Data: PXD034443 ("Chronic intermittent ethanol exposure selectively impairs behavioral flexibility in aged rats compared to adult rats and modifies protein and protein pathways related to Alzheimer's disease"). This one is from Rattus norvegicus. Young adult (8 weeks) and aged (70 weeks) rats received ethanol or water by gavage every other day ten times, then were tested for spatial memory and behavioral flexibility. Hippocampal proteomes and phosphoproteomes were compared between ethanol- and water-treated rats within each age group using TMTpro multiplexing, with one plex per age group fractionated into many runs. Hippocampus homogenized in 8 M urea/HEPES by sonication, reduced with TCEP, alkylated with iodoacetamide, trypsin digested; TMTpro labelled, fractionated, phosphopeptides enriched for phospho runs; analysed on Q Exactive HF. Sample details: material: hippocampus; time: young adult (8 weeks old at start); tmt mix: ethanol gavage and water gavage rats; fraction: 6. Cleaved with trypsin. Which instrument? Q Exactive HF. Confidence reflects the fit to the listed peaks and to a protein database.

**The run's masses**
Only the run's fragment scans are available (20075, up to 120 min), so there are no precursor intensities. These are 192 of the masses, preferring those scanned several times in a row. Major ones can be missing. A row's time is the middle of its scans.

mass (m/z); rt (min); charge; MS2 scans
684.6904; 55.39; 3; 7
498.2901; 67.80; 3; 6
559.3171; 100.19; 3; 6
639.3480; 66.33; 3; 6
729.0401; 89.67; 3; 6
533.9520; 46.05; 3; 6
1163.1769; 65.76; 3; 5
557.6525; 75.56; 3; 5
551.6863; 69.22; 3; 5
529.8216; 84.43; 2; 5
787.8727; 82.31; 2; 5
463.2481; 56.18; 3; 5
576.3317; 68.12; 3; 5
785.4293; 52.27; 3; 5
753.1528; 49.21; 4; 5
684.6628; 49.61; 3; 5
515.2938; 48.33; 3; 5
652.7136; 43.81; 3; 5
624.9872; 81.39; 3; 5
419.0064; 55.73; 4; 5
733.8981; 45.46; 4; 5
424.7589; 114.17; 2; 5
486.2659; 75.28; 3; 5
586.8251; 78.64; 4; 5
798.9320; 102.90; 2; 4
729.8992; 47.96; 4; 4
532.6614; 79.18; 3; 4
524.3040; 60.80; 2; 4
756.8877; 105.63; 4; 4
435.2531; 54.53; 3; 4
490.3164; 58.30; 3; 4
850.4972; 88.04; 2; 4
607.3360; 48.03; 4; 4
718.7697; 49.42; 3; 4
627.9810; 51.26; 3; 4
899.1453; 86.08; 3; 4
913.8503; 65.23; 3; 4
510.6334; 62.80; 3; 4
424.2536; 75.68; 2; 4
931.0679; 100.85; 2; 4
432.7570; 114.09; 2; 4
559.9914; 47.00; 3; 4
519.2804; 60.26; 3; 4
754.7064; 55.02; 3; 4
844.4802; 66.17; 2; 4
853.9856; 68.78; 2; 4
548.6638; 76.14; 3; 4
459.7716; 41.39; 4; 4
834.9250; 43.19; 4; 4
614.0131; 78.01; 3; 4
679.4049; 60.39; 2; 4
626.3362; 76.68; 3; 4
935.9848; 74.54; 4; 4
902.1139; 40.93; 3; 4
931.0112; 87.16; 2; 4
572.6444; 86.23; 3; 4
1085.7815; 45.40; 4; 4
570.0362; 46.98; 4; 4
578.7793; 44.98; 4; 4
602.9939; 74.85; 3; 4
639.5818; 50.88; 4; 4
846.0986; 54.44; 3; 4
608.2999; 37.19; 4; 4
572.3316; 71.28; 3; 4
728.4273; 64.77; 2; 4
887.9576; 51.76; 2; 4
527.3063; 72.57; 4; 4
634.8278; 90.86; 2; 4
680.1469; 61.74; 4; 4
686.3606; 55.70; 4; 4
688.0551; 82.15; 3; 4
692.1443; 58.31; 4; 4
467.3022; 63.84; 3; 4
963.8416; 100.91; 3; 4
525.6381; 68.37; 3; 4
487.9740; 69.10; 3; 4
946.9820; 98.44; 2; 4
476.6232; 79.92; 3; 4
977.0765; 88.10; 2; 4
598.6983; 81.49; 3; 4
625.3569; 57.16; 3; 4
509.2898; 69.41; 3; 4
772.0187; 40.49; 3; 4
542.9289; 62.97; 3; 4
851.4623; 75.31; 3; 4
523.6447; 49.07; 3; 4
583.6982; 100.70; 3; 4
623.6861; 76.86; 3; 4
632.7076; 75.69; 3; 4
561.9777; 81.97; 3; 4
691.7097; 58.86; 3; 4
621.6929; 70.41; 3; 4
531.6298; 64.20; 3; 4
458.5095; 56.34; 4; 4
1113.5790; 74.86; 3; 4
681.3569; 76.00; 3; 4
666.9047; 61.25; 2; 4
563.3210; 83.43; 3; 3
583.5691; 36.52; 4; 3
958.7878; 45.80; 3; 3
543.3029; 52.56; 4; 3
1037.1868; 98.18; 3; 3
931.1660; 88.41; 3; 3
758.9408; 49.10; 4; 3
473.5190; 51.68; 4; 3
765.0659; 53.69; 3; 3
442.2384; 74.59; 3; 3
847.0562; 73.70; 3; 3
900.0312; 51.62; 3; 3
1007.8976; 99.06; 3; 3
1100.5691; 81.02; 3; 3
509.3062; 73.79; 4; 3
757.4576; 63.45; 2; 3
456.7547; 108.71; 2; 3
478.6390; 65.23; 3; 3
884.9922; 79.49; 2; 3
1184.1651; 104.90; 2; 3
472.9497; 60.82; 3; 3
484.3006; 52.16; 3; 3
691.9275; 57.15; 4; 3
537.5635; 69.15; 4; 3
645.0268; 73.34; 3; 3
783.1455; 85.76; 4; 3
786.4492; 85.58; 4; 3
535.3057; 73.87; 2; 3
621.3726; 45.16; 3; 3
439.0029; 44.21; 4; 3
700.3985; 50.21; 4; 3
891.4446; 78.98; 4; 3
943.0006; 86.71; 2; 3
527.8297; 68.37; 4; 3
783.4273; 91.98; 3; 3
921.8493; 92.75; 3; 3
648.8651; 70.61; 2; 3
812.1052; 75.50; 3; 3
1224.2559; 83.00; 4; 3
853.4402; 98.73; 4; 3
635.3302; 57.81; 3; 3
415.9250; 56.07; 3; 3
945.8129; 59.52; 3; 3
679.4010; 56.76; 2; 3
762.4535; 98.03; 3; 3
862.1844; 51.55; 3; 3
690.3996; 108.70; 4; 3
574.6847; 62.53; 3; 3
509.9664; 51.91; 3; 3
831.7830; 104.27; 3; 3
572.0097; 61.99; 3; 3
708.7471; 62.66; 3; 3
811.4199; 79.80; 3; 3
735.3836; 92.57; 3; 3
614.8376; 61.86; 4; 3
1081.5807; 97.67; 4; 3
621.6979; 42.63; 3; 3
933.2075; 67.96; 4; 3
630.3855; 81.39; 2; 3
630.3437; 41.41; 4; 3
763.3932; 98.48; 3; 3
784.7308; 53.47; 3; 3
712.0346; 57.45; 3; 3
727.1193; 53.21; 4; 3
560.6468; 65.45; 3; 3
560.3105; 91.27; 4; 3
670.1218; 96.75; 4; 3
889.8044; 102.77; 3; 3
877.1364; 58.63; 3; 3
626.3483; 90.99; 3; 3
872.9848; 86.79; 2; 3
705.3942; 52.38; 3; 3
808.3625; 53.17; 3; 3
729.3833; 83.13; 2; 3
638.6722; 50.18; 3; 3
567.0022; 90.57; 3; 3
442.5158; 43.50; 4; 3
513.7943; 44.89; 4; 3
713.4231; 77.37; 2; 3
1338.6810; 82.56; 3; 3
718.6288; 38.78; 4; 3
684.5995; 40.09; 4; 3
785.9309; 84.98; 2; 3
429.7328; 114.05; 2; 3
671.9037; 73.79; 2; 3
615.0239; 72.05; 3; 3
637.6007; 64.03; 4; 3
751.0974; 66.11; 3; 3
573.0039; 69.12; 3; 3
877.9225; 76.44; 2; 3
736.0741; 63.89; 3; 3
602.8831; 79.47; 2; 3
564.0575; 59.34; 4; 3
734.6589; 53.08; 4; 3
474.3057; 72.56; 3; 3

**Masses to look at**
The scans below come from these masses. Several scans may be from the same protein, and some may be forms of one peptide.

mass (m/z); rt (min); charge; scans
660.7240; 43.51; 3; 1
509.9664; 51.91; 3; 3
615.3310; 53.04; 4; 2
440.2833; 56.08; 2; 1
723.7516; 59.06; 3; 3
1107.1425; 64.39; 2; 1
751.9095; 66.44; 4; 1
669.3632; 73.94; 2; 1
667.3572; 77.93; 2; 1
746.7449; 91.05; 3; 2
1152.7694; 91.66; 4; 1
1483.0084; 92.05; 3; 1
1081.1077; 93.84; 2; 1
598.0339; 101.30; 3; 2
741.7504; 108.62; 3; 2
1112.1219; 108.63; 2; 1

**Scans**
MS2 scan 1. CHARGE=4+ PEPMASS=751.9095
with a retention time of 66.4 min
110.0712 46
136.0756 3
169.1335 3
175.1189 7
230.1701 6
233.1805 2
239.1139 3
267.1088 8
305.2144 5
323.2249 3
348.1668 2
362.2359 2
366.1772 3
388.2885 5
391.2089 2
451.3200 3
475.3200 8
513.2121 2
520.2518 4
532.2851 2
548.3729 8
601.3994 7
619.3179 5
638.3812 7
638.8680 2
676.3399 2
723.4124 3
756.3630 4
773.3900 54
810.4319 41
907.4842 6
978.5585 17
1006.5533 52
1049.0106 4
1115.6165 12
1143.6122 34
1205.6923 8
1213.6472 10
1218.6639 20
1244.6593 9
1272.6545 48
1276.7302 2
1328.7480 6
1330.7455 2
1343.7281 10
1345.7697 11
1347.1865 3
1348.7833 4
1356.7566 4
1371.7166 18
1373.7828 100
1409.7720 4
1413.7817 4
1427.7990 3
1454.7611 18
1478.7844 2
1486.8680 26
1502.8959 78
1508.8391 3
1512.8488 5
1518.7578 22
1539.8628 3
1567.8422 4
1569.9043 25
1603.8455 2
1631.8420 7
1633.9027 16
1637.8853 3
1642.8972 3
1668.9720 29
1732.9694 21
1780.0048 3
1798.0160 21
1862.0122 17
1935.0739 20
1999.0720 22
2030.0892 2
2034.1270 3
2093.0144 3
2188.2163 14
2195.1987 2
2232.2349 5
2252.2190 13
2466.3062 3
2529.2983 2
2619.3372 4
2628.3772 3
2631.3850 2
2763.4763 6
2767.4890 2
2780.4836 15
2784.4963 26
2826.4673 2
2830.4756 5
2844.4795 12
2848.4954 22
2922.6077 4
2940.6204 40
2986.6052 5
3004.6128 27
Best hit: [TMTpro]-GLYDGPVHEVM[Oxidation]LPAK[TMTpro]PGSGTQAR
Reliability: almost certain, 99%
Protein: Dihydropyrimidinase-related protein 4 (Dpysl4, Q62951)
Explained peaks: 110.0712 (imm. H), 136.0756 (imm. Y), 175.1189 (y1), 239.1139 (internal HE-CO), 267.1088 (internal HE), 305.2144 (cleaved tag), 348.1668 (internal VHE-H2O), 362.2359 (b1), 366.1772 (internal VHE), 391.2089 (internal GPVH), 475.3200 (b2), 513.2121 (internal HEVM[Oxidation]), 532.2851 (y5), 601.3994 (internal PAK[TMTpro]), 619.3179 (y6), 638.3812 (b3), 638.8680 (y10^2), 676.3399 (y7), 756.3630 (y8-NH3), 773.3900 (y8), 810.4319 (b5), 907.4842 (b6), 978.5585 (a7), 1006.5533 (b7), 1115.6165 (a8), 1143.6122 (b8), 1205.6923 (y9), 1244.6593 (a9), 1272.6545 (b9), 1276.7302 (y10), 1343.7281 (a10), 1356.7566 (y11-NH3), 1371.7166 (b10), 1373.7828 (y11), 1454.7611 (b11-CH4SO), 1486.8680 (y12), 1518.7578 (b11), 1567.8422 (b12-CH4SO), 1569.9043 (y13-CH4SO), 1603.8455 (a12), 1631.8420 (b12), 1633.9027 (y13), 1668.9720 (y14-CH4SO), 1732.9694 (y14), 1798.0160 (y15-CH4SO), 1862.0122 (y15), 1935.0739 (y16-CH4SO), 1999.0720 (y16), 2188.2163 (y19-CH4SO), 2195.1987 (y18), 2232.2349 (b15), 2252.2190 (y19), 2466.3062 (y21-CH4SO), 3004.6128 (p)

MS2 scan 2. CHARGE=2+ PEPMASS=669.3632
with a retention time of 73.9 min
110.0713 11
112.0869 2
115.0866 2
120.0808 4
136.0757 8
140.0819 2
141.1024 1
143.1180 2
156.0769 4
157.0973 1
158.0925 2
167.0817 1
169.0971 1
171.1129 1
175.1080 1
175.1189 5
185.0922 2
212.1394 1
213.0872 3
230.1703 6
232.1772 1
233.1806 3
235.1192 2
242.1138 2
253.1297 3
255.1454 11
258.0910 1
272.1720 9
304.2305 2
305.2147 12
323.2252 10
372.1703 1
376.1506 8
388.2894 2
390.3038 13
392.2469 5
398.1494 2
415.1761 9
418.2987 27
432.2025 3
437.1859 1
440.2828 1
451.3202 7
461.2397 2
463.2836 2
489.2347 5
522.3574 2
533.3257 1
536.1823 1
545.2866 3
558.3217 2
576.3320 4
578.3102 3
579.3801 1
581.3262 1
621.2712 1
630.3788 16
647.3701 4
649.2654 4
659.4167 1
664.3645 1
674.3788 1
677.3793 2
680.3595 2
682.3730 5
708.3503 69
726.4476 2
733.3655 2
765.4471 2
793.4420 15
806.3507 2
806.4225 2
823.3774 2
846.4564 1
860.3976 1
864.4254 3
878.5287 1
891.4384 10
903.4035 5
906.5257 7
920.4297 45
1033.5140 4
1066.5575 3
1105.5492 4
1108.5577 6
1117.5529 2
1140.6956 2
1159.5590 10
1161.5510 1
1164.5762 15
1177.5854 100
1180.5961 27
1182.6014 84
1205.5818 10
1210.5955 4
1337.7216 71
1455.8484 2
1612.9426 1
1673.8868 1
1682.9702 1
Best hit: [TMTpro]-LPDYIC[Carbamidomethyl]PR
Reliability: almost certain, 99%
Protein: RING-type E3 ubiquitin transferase (Rnf126, A0ABZ3NNE8)
Explained peaks: 112.0869 (imm. R-NH3), 136.0757 (imm. Y), 158.0925 (y1-NH3), 175.1189 (y1), 255.1454 (y2-NH3), 272.1720 (y2), 305.2147 (cleaved tag), 376.1506 (internal PDY), 390.3038 (a1), 415.1761 (y3-NH3), 418.2987 (b1), 432.2025 (y3), 437.1859 (internal YIC[Carbamidomethyl]), 489.2347 (internal PDYI), 545.2866 (y4), 630.3788 (b3), 649.2654 (internal PDYIC[Carbamidomethyl]), 708.3503 (y5), 765.4471 (a4), 793.4420 (b4), 806.3507 (y6-NH3), 823.3774 (y6), 878.5287 (a5), 903.4035 (y7-NH3), 906.5257 (b5), 920.4297 (y7), 1066.5575 (b6), 1337.7216 (p)

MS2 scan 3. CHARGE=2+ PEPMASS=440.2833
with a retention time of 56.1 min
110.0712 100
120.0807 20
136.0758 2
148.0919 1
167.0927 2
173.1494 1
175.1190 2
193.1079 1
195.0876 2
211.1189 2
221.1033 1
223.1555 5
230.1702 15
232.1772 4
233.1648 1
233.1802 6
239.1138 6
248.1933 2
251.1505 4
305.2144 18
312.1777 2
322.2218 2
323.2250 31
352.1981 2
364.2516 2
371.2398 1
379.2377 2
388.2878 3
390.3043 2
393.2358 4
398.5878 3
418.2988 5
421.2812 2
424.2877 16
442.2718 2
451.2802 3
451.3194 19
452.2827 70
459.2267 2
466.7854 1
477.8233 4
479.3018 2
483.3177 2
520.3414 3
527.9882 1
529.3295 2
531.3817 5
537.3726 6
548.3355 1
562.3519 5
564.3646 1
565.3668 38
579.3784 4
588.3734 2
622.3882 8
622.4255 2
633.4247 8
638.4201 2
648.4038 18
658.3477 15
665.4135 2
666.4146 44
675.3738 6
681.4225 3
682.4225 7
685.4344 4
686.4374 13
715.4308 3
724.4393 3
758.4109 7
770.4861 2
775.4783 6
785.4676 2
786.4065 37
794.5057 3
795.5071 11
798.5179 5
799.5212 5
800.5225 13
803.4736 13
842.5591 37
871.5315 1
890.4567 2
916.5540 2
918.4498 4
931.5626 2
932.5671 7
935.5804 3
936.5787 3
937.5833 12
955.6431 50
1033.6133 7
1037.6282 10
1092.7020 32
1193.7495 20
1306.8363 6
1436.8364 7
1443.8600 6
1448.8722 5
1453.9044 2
Best hit: no peptide assigned

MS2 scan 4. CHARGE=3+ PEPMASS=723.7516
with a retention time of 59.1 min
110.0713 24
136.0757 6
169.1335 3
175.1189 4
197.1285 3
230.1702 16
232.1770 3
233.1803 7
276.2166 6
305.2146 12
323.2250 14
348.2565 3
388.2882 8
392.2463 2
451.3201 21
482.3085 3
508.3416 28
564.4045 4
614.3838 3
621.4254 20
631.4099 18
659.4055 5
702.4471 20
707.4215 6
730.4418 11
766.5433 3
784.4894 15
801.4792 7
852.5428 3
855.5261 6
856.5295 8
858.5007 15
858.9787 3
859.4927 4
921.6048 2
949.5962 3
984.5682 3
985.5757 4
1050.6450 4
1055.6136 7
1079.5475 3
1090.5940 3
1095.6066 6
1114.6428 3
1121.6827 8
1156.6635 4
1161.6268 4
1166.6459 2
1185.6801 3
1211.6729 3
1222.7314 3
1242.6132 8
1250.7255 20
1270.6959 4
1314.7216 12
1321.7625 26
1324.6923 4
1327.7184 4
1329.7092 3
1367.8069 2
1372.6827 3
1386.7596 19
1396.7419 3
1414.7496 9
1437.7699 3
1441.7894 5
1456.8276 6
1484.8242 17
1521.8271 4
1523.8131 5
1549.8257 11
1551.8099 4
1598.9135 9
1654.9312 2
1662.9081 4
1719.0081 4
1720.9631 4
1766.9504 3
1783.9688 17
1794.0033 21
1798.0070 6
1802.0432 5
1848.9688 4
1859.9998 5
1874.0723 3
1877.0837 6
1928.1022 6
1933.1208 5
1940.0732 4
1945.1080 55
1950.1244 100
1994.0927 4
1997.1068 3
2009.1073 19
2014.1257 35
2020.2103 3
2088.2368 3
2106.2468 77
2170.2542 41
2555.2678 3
Best hit: [TMTpro]-M[Oxidation]K[TMTpro]ETAEAYLGK[TMTpro]
Reliability: highly likely, 90%
Protein: Endoplasmic reticulum chaperone BiP (Hspa5, P06761)
Explained peaks: 136.0757 (imm. Y), 305.2146 (cleaved tag), 451.3201 (y1), 508.3416 (y2), 621.4254 (y3), 784.4894 (y4), 855.5261 (y5), 949.5962 (b3-CH4SO), 984.5682 (y6), 1050.6450 (b4-CH4SO), 1055.6136 (y7), 1114.6428 (b4), 1121.6827 (b5-CH4SO), 1156.6635 (y8), 1185.6801 (b5), 1250.7255 (b6-CH4SO), 1314.7216 (b6), 1321.7625 (b7-CH4SO), 1484.8242 (b8-CH4SO), 1654.9312 (b10-CH4SO)

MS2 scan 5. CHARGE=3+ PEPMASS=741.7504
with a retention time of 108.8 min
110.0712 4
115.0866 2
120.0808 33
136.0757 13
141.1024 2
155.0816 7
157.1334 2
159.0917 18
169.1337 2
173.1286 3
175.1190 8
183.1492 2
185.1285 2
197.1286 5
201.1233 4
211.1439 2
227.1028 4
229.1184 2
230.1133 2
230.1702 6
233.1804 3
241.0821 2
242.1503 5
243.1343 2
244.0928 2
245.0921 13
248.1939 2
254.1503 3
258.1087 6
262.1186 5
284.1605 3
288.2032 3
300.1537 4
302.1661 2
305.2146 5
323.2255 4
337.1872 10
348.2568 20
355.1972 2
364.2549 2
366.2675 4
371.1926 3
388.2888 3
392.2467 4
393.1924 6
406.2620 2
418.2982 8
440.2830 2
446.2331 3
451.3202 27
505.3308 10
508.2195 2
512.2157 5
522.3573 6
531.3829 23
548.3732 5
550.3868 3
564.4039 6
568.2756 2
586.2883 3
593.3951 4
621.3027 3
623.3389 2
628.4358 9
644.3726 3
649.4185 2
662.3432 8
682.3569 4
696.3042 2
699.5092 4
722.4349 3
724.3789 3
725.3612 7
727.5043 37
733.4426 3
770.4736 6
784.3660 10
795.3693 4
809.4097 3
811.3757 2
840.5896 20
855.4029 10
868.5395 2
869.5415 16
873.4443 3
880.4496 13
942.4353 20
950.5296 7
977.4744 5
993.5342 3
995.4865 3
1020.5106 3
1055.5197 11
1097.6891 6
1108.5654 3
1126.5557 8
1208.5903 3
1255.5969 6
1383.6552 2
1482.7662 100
Best hit: [TMTpro]-LLPVLQEALSAYLDSMR
Reliability: almost certain, 99%
Protein: Exopolyphosphatase PRUNE1 (Prune1, Q6AYG3)
Explained peaks: 136.0757 (imm. Y), 175.1190 (y1), 305.2146 (cleaved tag), 371.1926 (internal LQE), 393.1924 (y3), 418.2982 (b1), 508.2195 (y4), 531.3829 (b2), 621.3027 (y5), 628.4358 (b3), 699.5092 (a4), 727.5043 (b4), 784.3660 (y6), 840.5896 (b5), 855.4029 (y7), 942.4353 (y8), 1055.5197 (y9), 1097.6891 (b7), 1126.5557 (y10), 1255.5969 (y11), 1383.6552 (y12)

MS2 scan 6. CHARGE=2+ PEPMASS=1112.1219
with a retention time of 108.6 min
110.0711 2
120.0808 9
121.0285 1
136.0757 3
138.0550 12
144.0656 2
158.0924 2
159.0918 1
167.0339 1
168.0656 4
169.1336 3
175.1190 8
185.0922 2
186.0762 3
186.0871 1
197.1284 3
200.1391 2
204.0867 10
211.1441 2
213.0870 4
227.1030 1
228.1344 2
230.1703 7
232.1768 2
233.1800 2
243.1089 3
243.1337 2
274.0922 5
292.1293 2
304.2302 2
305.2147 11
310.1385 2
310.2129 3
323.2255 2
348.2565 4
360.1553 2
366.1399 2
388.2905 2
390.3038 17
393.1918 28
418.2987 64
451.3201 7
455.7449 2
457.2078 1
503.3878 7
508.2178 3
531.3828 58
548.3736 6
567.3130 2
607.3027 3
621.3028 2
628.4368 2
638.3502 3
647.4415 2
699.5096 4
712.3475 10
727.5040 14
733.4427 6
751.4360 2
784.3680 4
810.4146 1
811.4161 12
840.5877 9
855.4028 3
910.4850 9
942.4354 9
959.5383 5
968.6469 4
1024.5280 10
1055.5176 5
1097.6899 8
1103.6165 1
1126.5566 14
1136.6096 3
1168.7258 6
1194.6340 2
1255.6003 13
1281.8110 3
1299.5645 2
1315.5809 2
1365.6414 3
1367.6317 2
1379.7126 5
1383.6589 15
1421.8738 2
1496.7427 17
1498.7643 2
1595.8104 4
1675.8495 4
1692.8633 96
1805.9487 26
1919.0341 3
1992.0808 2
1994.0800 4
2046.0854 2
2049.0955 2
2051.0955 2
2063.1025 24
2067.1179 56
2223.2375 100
The same neutral mass as scan 5, at another charge and at about the same time. Recurring here: that scan's y5, y6, y7, y8, y9, y10, y11 and y12.
Best hit: [TMTpro]-LLPVLQEALSAYLDSMR
Reliability: almost certain, 99%
Protein: Exopolyphosphatase PRUNE1 (Prune1, Q6AYG3)
Explained peaks: 136.0757 (imm. Y), 158.0924 (y1-NH3), 169.1336 (internal PV-CO), 175.1190 (y1), 197.1284 (internal PV), 211.1441 (internal LP), 305.2147 (cleaved tag), 310.2129 (internal LPV), 390.3038 (a1), 393.1918 (y3), 418.2987 (b1), 503.3878 (a2), 508.2178 (y4), 531.3828 (b2), 567.3130 (internal PVLQE), 621.3028 (y5), 628.4368 (b3), 638.3502 (internal PVLQEA), 699.5096 (a4), 727.5040 (b4), 784.3680 (y6), 840.5877 (b5), 855.4028 (y7), 942.4354 (y8), 968.6469 (b6), 1055.5176 (y9), 1097.6899 (b7), 1103.6165 (p-NH3^2), 1126.5566 (y10), 1168.7258 (b8), 1255.6003 (y11), 1281.8110 (b9), 1365.6414 (y12-H2O), 1383.6589 (y12), 1421.8738 (b11-H2O), 1496.7427 (y13), 1595.8104 (y14), 1675.8495 (y15-NH3), 1692.8633 (y15), 1805.9487 (y16), 2223.2375 (p)

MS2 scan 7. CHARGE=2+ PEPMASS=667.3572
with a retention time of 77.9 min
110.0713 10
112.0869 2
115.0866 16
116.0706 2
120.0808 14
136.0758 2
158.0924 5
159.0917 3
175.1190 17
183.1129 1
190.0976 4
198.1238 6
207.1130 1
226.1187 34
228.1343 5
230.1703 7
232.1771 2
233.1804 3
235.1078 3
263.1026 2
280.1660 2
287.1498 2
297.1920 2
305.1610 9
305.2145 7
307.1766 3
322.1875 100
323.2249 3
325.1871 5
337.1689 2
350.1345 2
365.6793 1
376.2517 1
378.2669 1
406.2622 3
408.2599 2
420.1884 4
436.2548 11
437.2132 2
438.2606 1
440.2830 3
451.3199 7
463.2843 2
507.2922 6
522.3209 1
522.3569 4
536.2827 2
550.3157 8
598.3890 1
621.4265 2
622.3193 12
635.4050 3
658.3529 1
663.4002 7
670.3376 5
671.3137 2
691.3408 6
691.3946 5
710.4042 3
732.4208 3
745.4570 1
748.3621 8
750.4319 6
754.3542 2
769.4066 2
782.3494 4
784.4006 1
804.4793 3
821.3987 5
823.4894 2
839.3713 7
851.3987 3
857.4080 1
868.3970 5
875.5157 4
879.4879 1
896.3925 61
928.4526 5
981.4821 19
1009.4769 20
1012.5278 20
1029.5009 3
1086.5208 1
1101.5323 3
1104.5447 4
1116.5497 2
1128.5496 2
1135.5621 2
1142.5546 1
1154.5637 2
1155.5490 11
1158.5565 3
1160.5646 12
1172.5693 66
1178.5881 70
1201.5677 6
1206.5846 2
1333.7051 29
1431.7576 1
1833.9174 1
Best hit: [TMTpro]-TGSISFDFR
Reliability: almost certain, 99%
Protein: Neurexin-1 (Nrxn1, Q63372)
Explained peaks: 112.0869 (imm. R-NH3), 120.0808 (imm. F), 158.0924 (y1-NH3), 175.1190 (y1), 305.1610 (y2-NH3), 305.2145 (cleaved tag), 322.1875 (y2), 350.1345 (internal SFD), 378.2669 (a1), 406.2622 (b1), 420.1884 (y3-NH3), 437.2132 (y3), 463.2843 (b2), 522.3209 (a3), 550.3157 (b3), 635.4050 (a4), 658.3529 (p-H2O^2), 663.4002 (b4), 671.3137 (y5), 732.4208 (b5-H2O), 750.4319 (b5), 784.4006 (y6), 879.4879 (b6-H2O), 928.4526 (y8), 1012.5278 (b7), 1333.7051 (p)

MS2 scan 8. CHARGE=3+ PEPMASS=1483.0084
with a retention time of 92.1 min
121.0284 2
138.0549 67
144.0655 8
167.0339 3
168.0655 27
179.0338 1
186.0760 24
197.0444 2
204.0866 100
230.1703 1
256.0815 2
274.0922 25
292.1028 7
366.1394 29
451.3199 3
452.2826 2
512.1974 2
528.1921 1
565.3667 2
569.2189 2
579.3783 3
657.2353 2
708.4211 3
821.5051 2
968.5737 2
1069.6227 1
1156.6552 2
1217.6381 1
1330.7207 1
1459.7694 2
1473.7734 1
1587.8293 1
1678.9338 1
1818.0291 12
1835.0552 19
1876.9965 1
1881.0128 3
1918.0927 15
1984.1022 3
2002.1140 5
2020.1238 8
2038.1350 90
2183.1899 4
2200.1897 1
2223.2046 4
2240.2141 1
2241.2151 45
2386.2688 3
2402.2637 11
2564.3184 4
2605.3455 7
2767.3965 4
Best hit: [TMTpro]-FINSTFLEQK[TMTpro] with an N-glycan of about 2612 Da, composition not settled
Reliability: highly likely, 90%
Protein: Synaptic vesicle glycoprotein 2B (Sv2b, Q63564)
Explained peaks: 138.0549 (ox HexNAc fragment), 144.0655 (ox HexNAc fragment), 168.0655 (ox HexNAc-2H2O), 186.0760 (ox HexNAc-H2O), 204.0866 (ox HexNAc), 274.0922 (ox NeuAc-H2O), 292.1028 (ox NeuAc), 366.1394 (ox HexHexNAc), 451.3199 (y1), 452.2826 (b1), 512.1974 (ox HexHexNAcFuc), 528.1921 (ox Hex2HexNAc), 565.3667 (b2), 579.3783 (y2), 657.2353 (ox HexHexNAcNeuAc), 708.4211 (y3), 821.5051 (y4), 968.5737 (y5), 1069.6227 (y6), 1156.6552 (y7), 1835.0552 (Y0), 2038.1350 (Y1), 2241.2151 (Y2)

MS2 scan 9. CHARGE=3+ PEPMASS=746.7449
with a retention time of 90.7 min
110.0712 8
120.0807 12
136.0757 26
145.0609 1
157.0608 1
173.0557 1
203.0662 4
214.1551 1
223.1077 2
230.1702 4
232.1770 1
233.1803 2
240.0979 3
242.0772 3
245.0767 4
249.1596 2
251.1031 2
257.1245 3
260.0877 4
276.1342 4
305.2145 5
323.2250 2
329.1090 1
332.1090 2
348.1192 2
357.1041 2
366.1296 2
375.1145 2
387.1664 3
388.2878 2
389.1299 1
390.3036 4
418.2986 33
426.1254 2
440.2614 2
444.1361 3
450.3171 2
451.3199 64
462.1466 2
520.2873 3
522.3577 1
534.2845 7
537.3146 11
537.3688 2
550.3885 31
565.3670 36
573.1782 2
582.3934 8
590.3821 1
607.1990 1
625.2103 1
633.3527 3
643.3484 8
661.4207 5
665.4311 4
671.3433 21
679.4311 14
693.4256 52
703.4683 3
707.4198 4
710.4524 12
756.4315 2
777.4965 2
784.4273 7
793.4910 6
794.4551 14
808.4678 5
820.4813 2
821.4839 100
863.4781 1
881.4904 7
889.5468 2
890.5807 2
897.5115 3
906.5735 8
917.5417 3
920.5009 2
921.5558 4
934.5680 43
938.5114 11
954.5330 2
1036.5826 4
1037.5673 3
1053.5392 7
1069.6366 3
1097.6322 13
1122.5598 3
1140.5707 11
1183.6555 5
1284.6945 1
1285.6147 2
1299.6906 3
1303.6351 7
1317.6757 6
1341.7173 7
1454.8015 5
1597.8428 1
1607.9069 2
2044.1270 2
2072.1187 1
Best hit: [TMTpro]-DNHLLGTFDLTGIPPAPR
Reliability: almost certain, 99%
Protein: Endoplasmic reticulum chaperone BiP (Hspa5, P06761)
Explained peaks: 110.0712 (imm. H), 120.0807 (imm. F), 305.2145 (cleaved tag), 440.2614 (y4), 520.2873 (y5-NH3), 534.2845 (b2), 537.3146 (y5), 643.3484 (a3), 671.3433 (b3), 707.4198 (y7), 756.4315 (a4), 784.4273 (b4), 808.4678 (y8), 897.5115 (b5), 921.5558 (y9), 954.5330 (b6), 1036.5826 (y10), 1037.5673 (b7-H2O), 1183.6555 (y11), 1284.6945 (y12), 1317.6757 (b9), 1341.7173 (y13), 1454.8015 (y14)
Looks chimeric with: [TMTpro]-LFQQIYSDGSDEVK[TMTpro] [z=3] - 451.3199 (y1), 550.3885 (y2), 565.3670 (b2), 679.4311 (y3), 693.4256 (b3), 794.4551 (y4), 821.4839 (b4), 881.4904 (y5), 934.5680 (b5), 938.5114 (y6), 1053.5392 (y7), 1097.6322 (b6), 1140.5707 (y8), 1299.6906 (b8), 1303.6351 (y9)

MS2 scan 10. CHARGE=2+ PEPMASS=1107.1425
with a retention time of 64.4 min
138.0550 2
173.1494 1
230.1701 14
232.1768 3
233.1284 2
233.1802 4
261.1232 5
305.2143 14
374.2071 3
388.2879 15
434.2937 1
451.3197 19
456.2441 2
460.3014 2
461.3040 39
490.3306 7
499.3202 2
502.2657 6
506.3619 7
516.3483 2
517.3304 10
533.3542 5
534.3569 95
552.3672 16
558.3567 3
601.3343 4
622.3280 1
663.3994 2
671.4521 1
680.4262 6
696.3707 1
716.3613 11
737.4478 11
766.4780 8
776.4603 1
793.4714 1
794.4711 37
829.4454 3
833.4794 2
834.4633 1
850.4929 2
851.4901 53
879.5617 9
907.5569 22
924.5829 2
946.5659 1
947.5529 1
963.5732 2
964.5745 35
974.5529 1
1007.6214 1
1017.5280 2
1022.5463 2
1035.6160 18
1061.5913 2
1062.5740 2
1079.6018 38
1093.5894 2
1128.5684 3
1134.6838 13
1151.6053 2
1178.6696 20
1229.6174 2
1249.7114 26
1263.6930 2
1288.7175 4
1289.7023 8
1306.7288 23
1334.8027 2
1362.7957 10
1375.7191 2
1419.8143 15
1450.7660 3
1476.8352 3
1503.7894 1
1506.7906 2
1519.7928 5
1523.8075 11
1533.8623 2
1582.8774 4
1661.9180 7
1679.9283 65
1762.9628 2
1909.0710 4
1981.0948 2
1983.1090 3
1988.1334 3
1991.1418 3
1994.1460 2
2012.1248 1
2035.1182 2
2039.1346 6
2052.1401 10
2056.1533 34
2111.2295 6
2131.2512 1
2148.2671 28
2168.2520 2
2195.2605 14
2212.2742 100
Best hit: TK[TMTpro]PYIQVDIGGGQTK[TMTpro]
Reliability: almost certain, 99%
Protein: Endoplasmic reticulum chaperone BiP (Hspa5, P06761)
Explained peaks: 233.1284 (internal PY-CO), 261.1232 (internal PY), 305.2143 (cleaved tag), 374.2071 (internal PYI), 434.2937 (y1-NH3), 451.3197 (y1), 456.2441 (internal IQVD), 502.2657 (internal PYIQ), 506.3619 (a2), 516.3483 (b2-H2O), 517.3304 (b2-NH3), 534.3569 (b2), 552.3672 (y2), 601.3343 (internal PYIQV), 663.3994 (y3-NH3), 680.4262 (y3), 716.3613 (internal PYIQVD), 737.4478 (y4), 766.4780 (a4), 776.4603 (b4-H2O), 794.4711 (b4), 833.4794 (y6-H2O), 834.4633 (y6-NH3), 851.4901 (y6), 879.5617 (a5), 907.5569 (b5), 946.5659 (y7-H2O), 947.5529 (y7-NH3), 964.5745 (y7), 1007.6214 (a6), 1035.6160 (b6), 1061.5913 (y8-H2O), 1062.5740 (y8-NH3), 1079.6018 (y8), 1134.6838 (b7), 1178.6696 (y9), 1249.7114 (b8), 1288.7175 (y10-H2O), 1289.7023 (y10-NH3), 1306.7288 (y10), 1334.8027 (a9), 1362.7957 (b9), 1419.8143 (b10), 1476.8352 (b11), 1533.8623 (b12), 1582.8774 (y12), 1661.9180 (b13), 1679.9283 (y13), 1762.9628 (b14)

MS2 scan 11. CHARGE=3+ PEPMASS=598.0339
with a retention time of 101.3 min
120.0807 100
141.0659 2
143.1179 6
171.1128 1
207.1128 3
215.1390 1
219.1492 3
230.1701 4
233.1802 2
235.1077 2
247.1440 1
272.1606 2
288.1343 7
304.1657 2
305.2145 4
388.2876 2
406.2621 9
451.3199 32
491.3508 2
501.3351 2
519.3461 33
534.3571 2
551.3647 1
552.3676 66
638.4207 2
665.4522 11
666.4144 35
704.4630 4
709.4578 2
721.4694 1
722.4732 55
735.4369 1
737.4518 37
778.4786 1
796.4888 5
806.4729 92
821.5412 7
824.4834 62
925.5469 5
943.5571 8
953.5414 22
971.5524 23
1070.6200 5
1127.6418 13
Best hit: [TMTpro]-TIFASFVGITK[TMTpro]
Reliability: almost certain, 99%
Protein: Synaptic vesicle glycoprotein 2B (Sv2b, Q63564)
Explained peaks: 120.0807 (imm. F), 143.1179 (internal GI-CO), 171.1128 (internal GI), 207.1128 (internal SF-CO), 215.1390 (internal IT), 219.1492 (internal FV-CO), 235.1077 (internal SF), 247.1440 (internal FV), 272.1606 (internal GIT), 304.1657 (internal FVG), 305.2145 (cleaved tag), 406.2621 (b1), 451.3199 (y1), 491.3508 (a2), 501.3351 (b2-H2O), 519.3461 (b2), 534.3571 (y2-H2O), 552.3676 (y2), 638.4207 (a3), 665.4522 (y3), 666.4144 (b3), 704.4630 (y4-H2O), 709.4578 (a4), 722.4732 (y4), 737.4518 (b4), 796.4888 (a5), 806.4729 (b5-H2O), 821.5412 (y5), 824.4834 (b5), 943.5571 (a6), 953.5414 (b6-H2O), 971.5524 (b6), 1070.6200 (b7), 1127.6418 (b8)

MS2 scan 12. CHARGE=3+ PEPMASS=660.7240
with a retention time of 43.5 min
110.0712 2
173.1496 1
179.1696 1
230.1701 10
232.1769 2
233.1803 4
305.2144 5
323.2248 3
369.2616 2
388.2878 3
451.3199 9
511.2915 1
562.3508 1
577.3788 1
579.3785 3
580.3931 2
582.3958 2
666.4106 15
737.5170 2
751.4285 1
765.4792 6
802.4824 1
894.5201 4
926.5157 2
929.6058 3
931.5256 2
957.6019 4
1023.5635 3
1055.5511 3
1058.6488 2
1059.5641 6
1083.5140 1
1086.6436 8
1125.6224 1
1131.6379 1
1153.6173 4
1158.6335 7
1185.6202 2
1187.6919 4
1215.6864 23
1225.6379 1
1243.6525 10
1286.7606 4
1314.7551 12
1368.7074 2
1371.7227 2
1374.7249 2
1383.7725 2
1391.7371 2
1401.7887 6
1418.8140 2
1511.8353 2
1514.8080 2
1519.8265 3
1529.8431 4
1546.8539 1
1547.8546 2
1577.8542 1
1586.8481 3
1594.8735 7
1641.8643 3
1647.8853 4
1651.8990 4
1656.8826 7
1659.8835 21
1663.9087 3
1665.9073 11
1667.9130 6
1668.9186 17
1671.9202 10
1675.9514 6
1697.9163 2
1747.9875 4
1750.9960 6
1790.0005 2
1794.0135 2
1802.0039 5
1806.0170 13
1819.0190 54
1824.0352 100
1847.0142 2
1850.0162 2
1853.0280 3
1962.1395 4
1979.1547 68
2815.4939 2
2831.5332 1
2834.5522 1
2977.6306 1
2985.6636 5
Best hit: [TMTpro]-K[TMTpro]GYEEVSQK[TMTpro]
Reliability: almost certain, 99%
Protein: ubiquitinyl hydrolase 1 (Otulin, B0BMY6)
Explained peaks: 305.2144 (cleaved tag), 369.2616 (b1^2), 451.3199 (y1), 562.3508 (y2-NH3), 579.3785 (y2), 666.4106 (y3), 737.5170 (b1), 765.4792 (y4), 894.5201 (y5), 929.6058 (a3), 957.6019 (b3), 1023.5635 (y6), 1058.6488 (a4), 1086.6436 (b4), 1187.6919 (a5), 1215.6864 (b5), 1225.6379 (y8-H2O), 1243.6525 (y8), 1286.7606 (a6), 1314.7551 (b6), 1383.7725 (b7-H2O), 1401.7887 (b7), 1511.8353 (b8-H2O), 1529.8431 (b8)

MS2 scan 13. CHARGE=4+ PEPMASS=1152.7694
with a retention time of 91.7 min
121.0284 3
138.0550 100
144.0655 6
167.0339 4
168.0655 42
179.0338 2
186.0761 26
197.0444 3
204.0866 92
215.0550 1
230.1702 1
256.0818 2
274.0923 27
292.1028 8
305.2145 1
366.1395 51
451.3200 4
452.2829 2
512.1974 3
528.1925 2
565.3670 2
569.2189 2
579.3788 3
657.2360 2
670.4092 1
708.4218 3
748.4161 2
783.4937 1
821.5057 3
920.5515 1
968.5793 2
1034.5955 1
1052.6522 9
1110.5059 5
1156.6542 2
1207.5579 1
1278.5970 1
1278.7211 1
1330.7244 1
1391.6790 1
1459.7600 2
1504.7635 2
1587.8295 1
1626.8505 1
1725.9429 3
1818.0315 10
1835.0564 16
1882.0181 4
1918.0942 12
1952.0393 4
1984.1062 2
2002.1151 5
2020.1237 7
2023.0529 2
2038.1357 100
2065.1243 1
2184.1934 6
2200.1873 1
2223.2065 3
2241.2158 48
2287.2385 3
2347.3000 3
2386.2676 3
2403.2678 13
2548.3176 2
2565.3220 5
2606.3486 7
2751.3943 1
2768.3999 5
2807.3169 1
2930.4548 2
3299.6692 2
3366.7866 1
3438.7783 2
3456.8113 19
Best hit: [TMTpro]-FINSTFLEQK[TMTpro] carrying about 2773 Da of N-glycan of unsettled composition
Reliability: highly likely, 90%
Protein: Synaptic vesicle glycoprotein 2B (Sv2b, Q63564)
Explained peaks: 138.0550 (ox HexNAc fragment), 144.0655 (ox HexNAc fragment), 168.0655 (ox HexNAc-2H2O), 186.0761 (ox HexNAc-H2O), 204.0866 (ox HexNAc), 274.0923 (ox NeuAc-H2O), 292.1028 (ox NeuAc), 305.2145 (cleaved tag), 366.1395 (ox HexHexNAc), 451.3200 (y1), 452.2829 (b1), 528.1925 (ox Hex2HexNAc), 565.3670 (b2), 579.3788 (y2), 657.2360 (ox HexHexNAcNeuAc), 708.4218 (y3), 821.5057 (y4), 968.5793 (y5), 1156.6542 (y7), 1835.0564 (Y0), 2038.1357 (Y1), 2241.2158 (Y2), 2403.2678 (Y3), 2565.3220 (Y4)

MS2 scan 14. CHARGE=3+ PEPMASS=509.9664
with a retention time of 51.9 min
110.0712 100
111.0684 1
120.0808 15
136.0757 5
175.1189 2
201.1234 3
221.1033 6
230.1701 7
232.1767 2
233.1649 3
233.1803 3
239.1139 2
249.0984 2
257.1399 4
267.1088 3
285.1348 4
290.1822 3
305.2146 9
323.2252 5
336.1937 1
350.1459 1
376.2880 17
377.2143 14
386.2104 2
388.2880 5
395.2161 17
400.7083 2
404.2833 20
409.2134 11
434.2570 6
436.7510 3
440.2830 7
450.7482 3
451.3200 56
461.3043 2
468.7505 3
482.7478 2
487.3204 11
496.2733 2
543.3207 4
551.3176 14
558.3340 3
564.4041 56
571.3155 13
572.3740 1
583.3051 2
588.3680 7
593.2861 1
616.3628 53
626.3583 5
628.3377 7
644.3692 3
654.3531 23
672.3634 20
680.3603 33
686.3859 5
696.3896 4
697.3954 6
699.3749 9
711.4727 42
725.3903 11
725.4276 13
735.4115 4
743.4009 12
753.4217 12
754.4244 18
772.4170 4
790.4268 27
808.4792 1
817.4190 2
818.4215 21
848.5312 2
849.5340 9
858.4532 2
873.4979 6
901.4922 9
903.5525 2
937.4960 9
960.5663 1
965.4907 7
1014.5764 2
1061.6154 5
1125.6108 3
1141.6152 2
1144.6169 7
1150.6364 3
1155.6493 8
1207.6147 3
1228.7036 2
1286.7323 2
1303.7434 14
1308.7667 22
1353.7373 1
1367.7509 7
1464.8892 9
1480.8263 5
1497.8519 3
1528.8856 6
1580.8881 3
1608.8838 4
Best hit: [TMTpro]-VM[Oxidation]EHFIK[TMTpro]
Reliability: almost certain, 99%
Protein: Endoplasmic reticulum chaperone BiP (Hspa5, P06761)
Explained peaks: 110.0712 (imm. H), 120.0808 (imm. F), 305.2146 (cleaved tag), 376.2880 (a1), 404.2833 (b1), 409.2134 (b4^2), 451.3200 (y1), 482.7478 (b5^2), 487.3204 (b2-CH4SO), 551.3176 (b2), 564.4041 (y2), 616.3628 (b3-CH4SO), 680.3603 (b3), 711.4727 (y3), 753.4217 (b4-CH4SO), 817.4190 (b4), 848.5312 (y4)

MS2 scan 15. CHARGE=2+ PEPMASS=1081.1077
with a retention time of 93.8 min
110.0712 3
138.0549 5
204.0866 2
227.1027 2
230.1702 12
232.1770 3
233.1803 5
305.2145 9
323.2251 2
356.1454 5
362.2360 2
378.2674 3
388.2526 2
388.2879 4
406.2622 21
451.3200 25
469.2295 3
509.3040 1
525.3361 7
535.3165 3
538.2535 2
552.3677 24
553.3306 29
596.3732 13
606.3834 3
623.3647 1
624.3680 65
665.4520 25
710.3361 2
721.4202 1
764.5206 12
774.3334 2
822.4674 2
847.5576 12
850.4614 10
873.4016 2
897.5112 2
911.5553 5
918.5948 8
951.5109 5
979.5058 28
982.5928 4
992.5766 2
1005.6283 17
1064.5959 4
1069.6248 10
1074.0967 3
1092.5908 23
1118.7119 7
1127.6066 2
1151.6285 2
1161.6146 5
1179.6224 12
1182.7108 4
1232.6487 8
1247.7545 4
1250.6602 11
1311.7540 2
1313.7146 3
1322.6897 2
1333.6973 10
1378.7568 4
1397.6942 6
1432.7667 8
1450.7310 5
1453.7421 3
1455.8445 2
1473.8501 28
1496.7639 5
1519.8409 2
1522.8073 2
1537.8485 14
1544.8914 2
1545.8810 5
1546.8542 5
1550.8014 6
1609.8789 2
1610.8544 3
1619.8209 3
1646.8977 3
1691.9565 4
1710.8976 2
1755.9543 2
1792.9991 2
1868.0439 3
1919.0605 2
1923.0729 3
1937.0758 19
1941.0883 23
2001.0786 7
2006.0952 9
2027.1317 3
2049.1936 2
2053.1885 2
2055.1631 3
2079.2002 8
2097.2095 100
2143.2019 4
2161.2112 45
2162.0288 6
Best hit: [TMTpro]-TFAPEEISAM[Oxidation]VLTK[TMTpro]
Reliability: almost certain, 99%
Protein: Endoplasmic reticulum chaperone BiP (Hspa5, P06761)
Explained peaks: 227.1027 (internal PE), 305.2145 (cleaved tag), 356.1454 (internal PEE), 378.2674 (a1), 406.2622 (b1), 451.3200 (y1), 469.2295 (internal PEEI), 525.3361 (a2), 535.3165 (y7^2), 552.3677 (y2), 553.3306 (b2), 596.3732 (a3), 624.3680 (b3), 665.4520 (y3), 721.4202 (b4), 764.5206 (y4), 822.4674 (a5), 847.5576 (y5-CH4SO), 850.4614 (b5), 911.5553 (y5), 918.5948 (y6-CH4SO), 951.5109 (a6), 979.5058 (b6), 982.5928 (y6), 1005.6283 (y7-CH4SO), 1064.5959 (a7), 1069.6248 (y7), 1092.5908 (b7), 1118.7119 (y8-CH4SO), 1151.6285 (a8), 1161.6146 (b8-H2O), 1179.6224 (b8), 1182.7108 (y8), 1232.6487 (b9-H2O), 1247.7545 (y9-CH4SO), 1250.6602 (b9), 1311.7540 (y9), 1333.6973 (b10-CH4SO), 1397.6942 (b10), 1432.7667 (b11-CH4SO), 1473.8501 (y11-CH4SO), 1496.7639 (b11), 1519.8409 (y11-H2O), 1537.8485 (y11), 1544.8914 (y12-CH4SO), 1646.8977 (b13-CH4SO), 1691.9565 (y13-CH4SO), 1710.8976 (b13), 1755.9543 (y13), 2161.2112 (p)

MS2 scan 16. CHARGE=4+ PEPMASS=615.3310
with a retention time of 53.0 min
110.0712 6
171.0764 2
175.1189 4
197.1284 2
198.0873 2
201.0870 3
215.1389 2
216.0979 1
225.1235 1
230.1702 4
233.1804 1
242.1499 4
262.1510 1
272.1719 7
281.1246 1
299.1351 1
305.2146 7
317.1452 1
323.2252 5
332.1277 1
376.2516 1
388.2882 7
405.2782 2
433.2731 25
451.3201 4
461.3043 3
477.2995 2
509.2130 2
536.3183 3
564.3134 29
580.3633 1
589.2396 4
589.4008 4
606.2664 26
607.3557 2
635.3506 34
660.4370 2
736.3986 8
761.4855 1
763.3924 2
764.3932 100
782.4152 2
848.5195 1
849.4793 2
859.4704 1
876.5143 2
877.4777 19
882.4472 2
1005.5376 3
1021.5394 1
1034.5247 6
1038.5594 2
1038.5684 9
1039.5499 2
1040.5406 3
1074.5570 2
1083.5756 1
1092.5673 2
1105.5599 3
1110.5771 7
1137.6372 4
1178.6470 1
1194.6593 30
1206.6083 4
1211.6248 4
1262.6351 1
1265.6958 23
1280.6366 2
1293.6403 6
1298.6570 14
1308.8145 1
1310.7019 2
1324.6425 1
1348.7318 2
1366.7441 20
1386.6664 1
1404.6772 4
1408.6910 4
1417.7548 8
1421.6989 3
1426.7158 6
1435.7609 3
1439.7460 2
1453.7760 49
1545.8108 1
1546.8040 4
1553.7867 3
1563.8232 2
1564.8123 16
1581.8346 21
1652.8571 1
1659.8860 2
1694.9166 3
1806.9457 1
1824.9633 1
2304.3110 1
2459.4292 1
Best hit: [TMTpro]-QMAEIQSTAGVK[TMTpro]PSC[Carbamidomethyl]SR
Reliability: almost certain, 99%
Protein: Neurexin-1 (Nrxn1, Q63372)
Explained peaks: 175.1189 (y1), 198.0873 (internal QS-H2O), 201.0870 (internal AE), 216.0979 (internal QS), 242.1499 (internal IQ), 262.1510 (y2), 299.1351 (internal QST-H2O), 305.2146 (cleaved tag), 317.1452 (internal QST), 332.1277 (internal MAE), 405.2782 (a1), 433.2731 (b1), 509.2130 (y4), 536.3183 (a2), 564.3134 (b2), 589.2396 (y5-NH3), 589.4008 (internal GVK[TMTpro]), 606.2664 (y5), 607.3557 (a3), 635.3506 (b3), 660.4370 (internal AGVK[TMTpro]), 736.3986 (a4), 764.3932 (b4), 782.4152 (y12-H2O^2), 849.4793 (a5), 859.4704 (b5-H2O), 877.4777 (b5), 1005.5376 (b6), 1021.5394 (y6-NH3), 1038.5684 (y6), 1074.5570 (b7-H2O), 1092.5673 (b7), 1137.6372 (y7), 1194.6593 (y8), 1265.6958 (y9), 1348.7318 (y10-H2O), 1366.7441 (y10), 1435.7609 (y11-H2O), 1453.7760 (y11), 1563.8232 (y12-H2O), 1564.8123 (y12-NH3), 1581.8346 (y12), 1694.9166 (y13), 1806.9457 (y14-NH3)

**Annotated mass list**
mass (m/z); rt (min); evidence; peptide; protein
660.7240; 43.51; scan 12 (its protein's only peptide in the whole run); [TMTpro]-K[TMTpro]GYEEVSQK[TMTpro]; Otulin (rests on one peptide)
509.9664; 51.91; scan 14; [TMTpro]-VM[Oxidation]EHFIK[TMTpro]; Hspa5
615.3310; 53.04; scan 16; [TMTpro]-QMAEIQSTAGVK[TMTpro]PSC[Carbamidomethyl]SR; Nrxn1
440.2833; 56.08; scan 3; unlabelled; -
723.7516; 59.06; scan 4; [TMTpro]-M[Oxidation]K[TMTpro]ETAEAYLGK[TMTpro]; Hspa5
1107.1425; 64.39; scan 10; TK[TMTpro]PYIQVDIGGGQTK[TMTpro]; Hspa5
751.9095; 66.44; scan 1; [TMTpro]-GLYDGPVHEVM[Oxidation]LPAK[TMTpro]PGSGTQAR; Dpysl4
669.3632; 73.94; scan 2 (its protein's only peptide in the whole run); [TMTpro]-LPDYIC[Carbamidomethyl]PR; Rnf126 (rests on one peptide)
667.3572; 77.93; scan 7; [TMTpro]-TGSISFDFR; Nrxn1
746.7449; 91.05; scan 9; [TMTpro]-DNHLLGTFDLTGIPPAPR; Hspa5
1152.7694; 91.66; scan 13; [TMTpro]-FINSTFLEQK[TMTpro] with an N-glycan of about 2773 Da, composition not settled; Sv2b
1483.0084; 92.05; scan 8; [TMTpro]-FINSTFLEQK[TMTpro] carrying about 2612 Da of N-glycan of unsettled composition; Sv2b
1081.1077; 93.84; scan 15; [TMTpro]-TFAPEEISAM[Oxidation]VLTK[TMTpro]; Hspa5
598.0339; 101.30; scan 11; [TMTpro]-TIFASFVGITK[TMTpro]; Sv2b
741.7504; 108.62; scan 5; [TMTpro]-LLPVLQEALSAYLDSMR; Prune1
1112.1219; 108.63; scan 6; [TMTpro]-LLPVLQEALSAYLDSMR; Prune1

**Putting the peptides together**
- Scans 4, 9, 10, 14 and 15: 5 peptides of Endoplasmic reticulum chaperone BiP (Hspa5, P06761). These scans cover residues 124-163, 262-268 and 475-492 of its 654 residues.
- Scans 7 and 16: 2 peptides of Neurexin-1 (Nrxn1, Q63372). These scans cover residues 524-532 and 681-697 of its 1530 residues.
- Scans 8, 11 and 13: 2 peptides of Synaptic vesicle glycoprotein 2B (Sv2b, Q63564). These scans cover residues 514-523 and 643-653 of its 683 residues.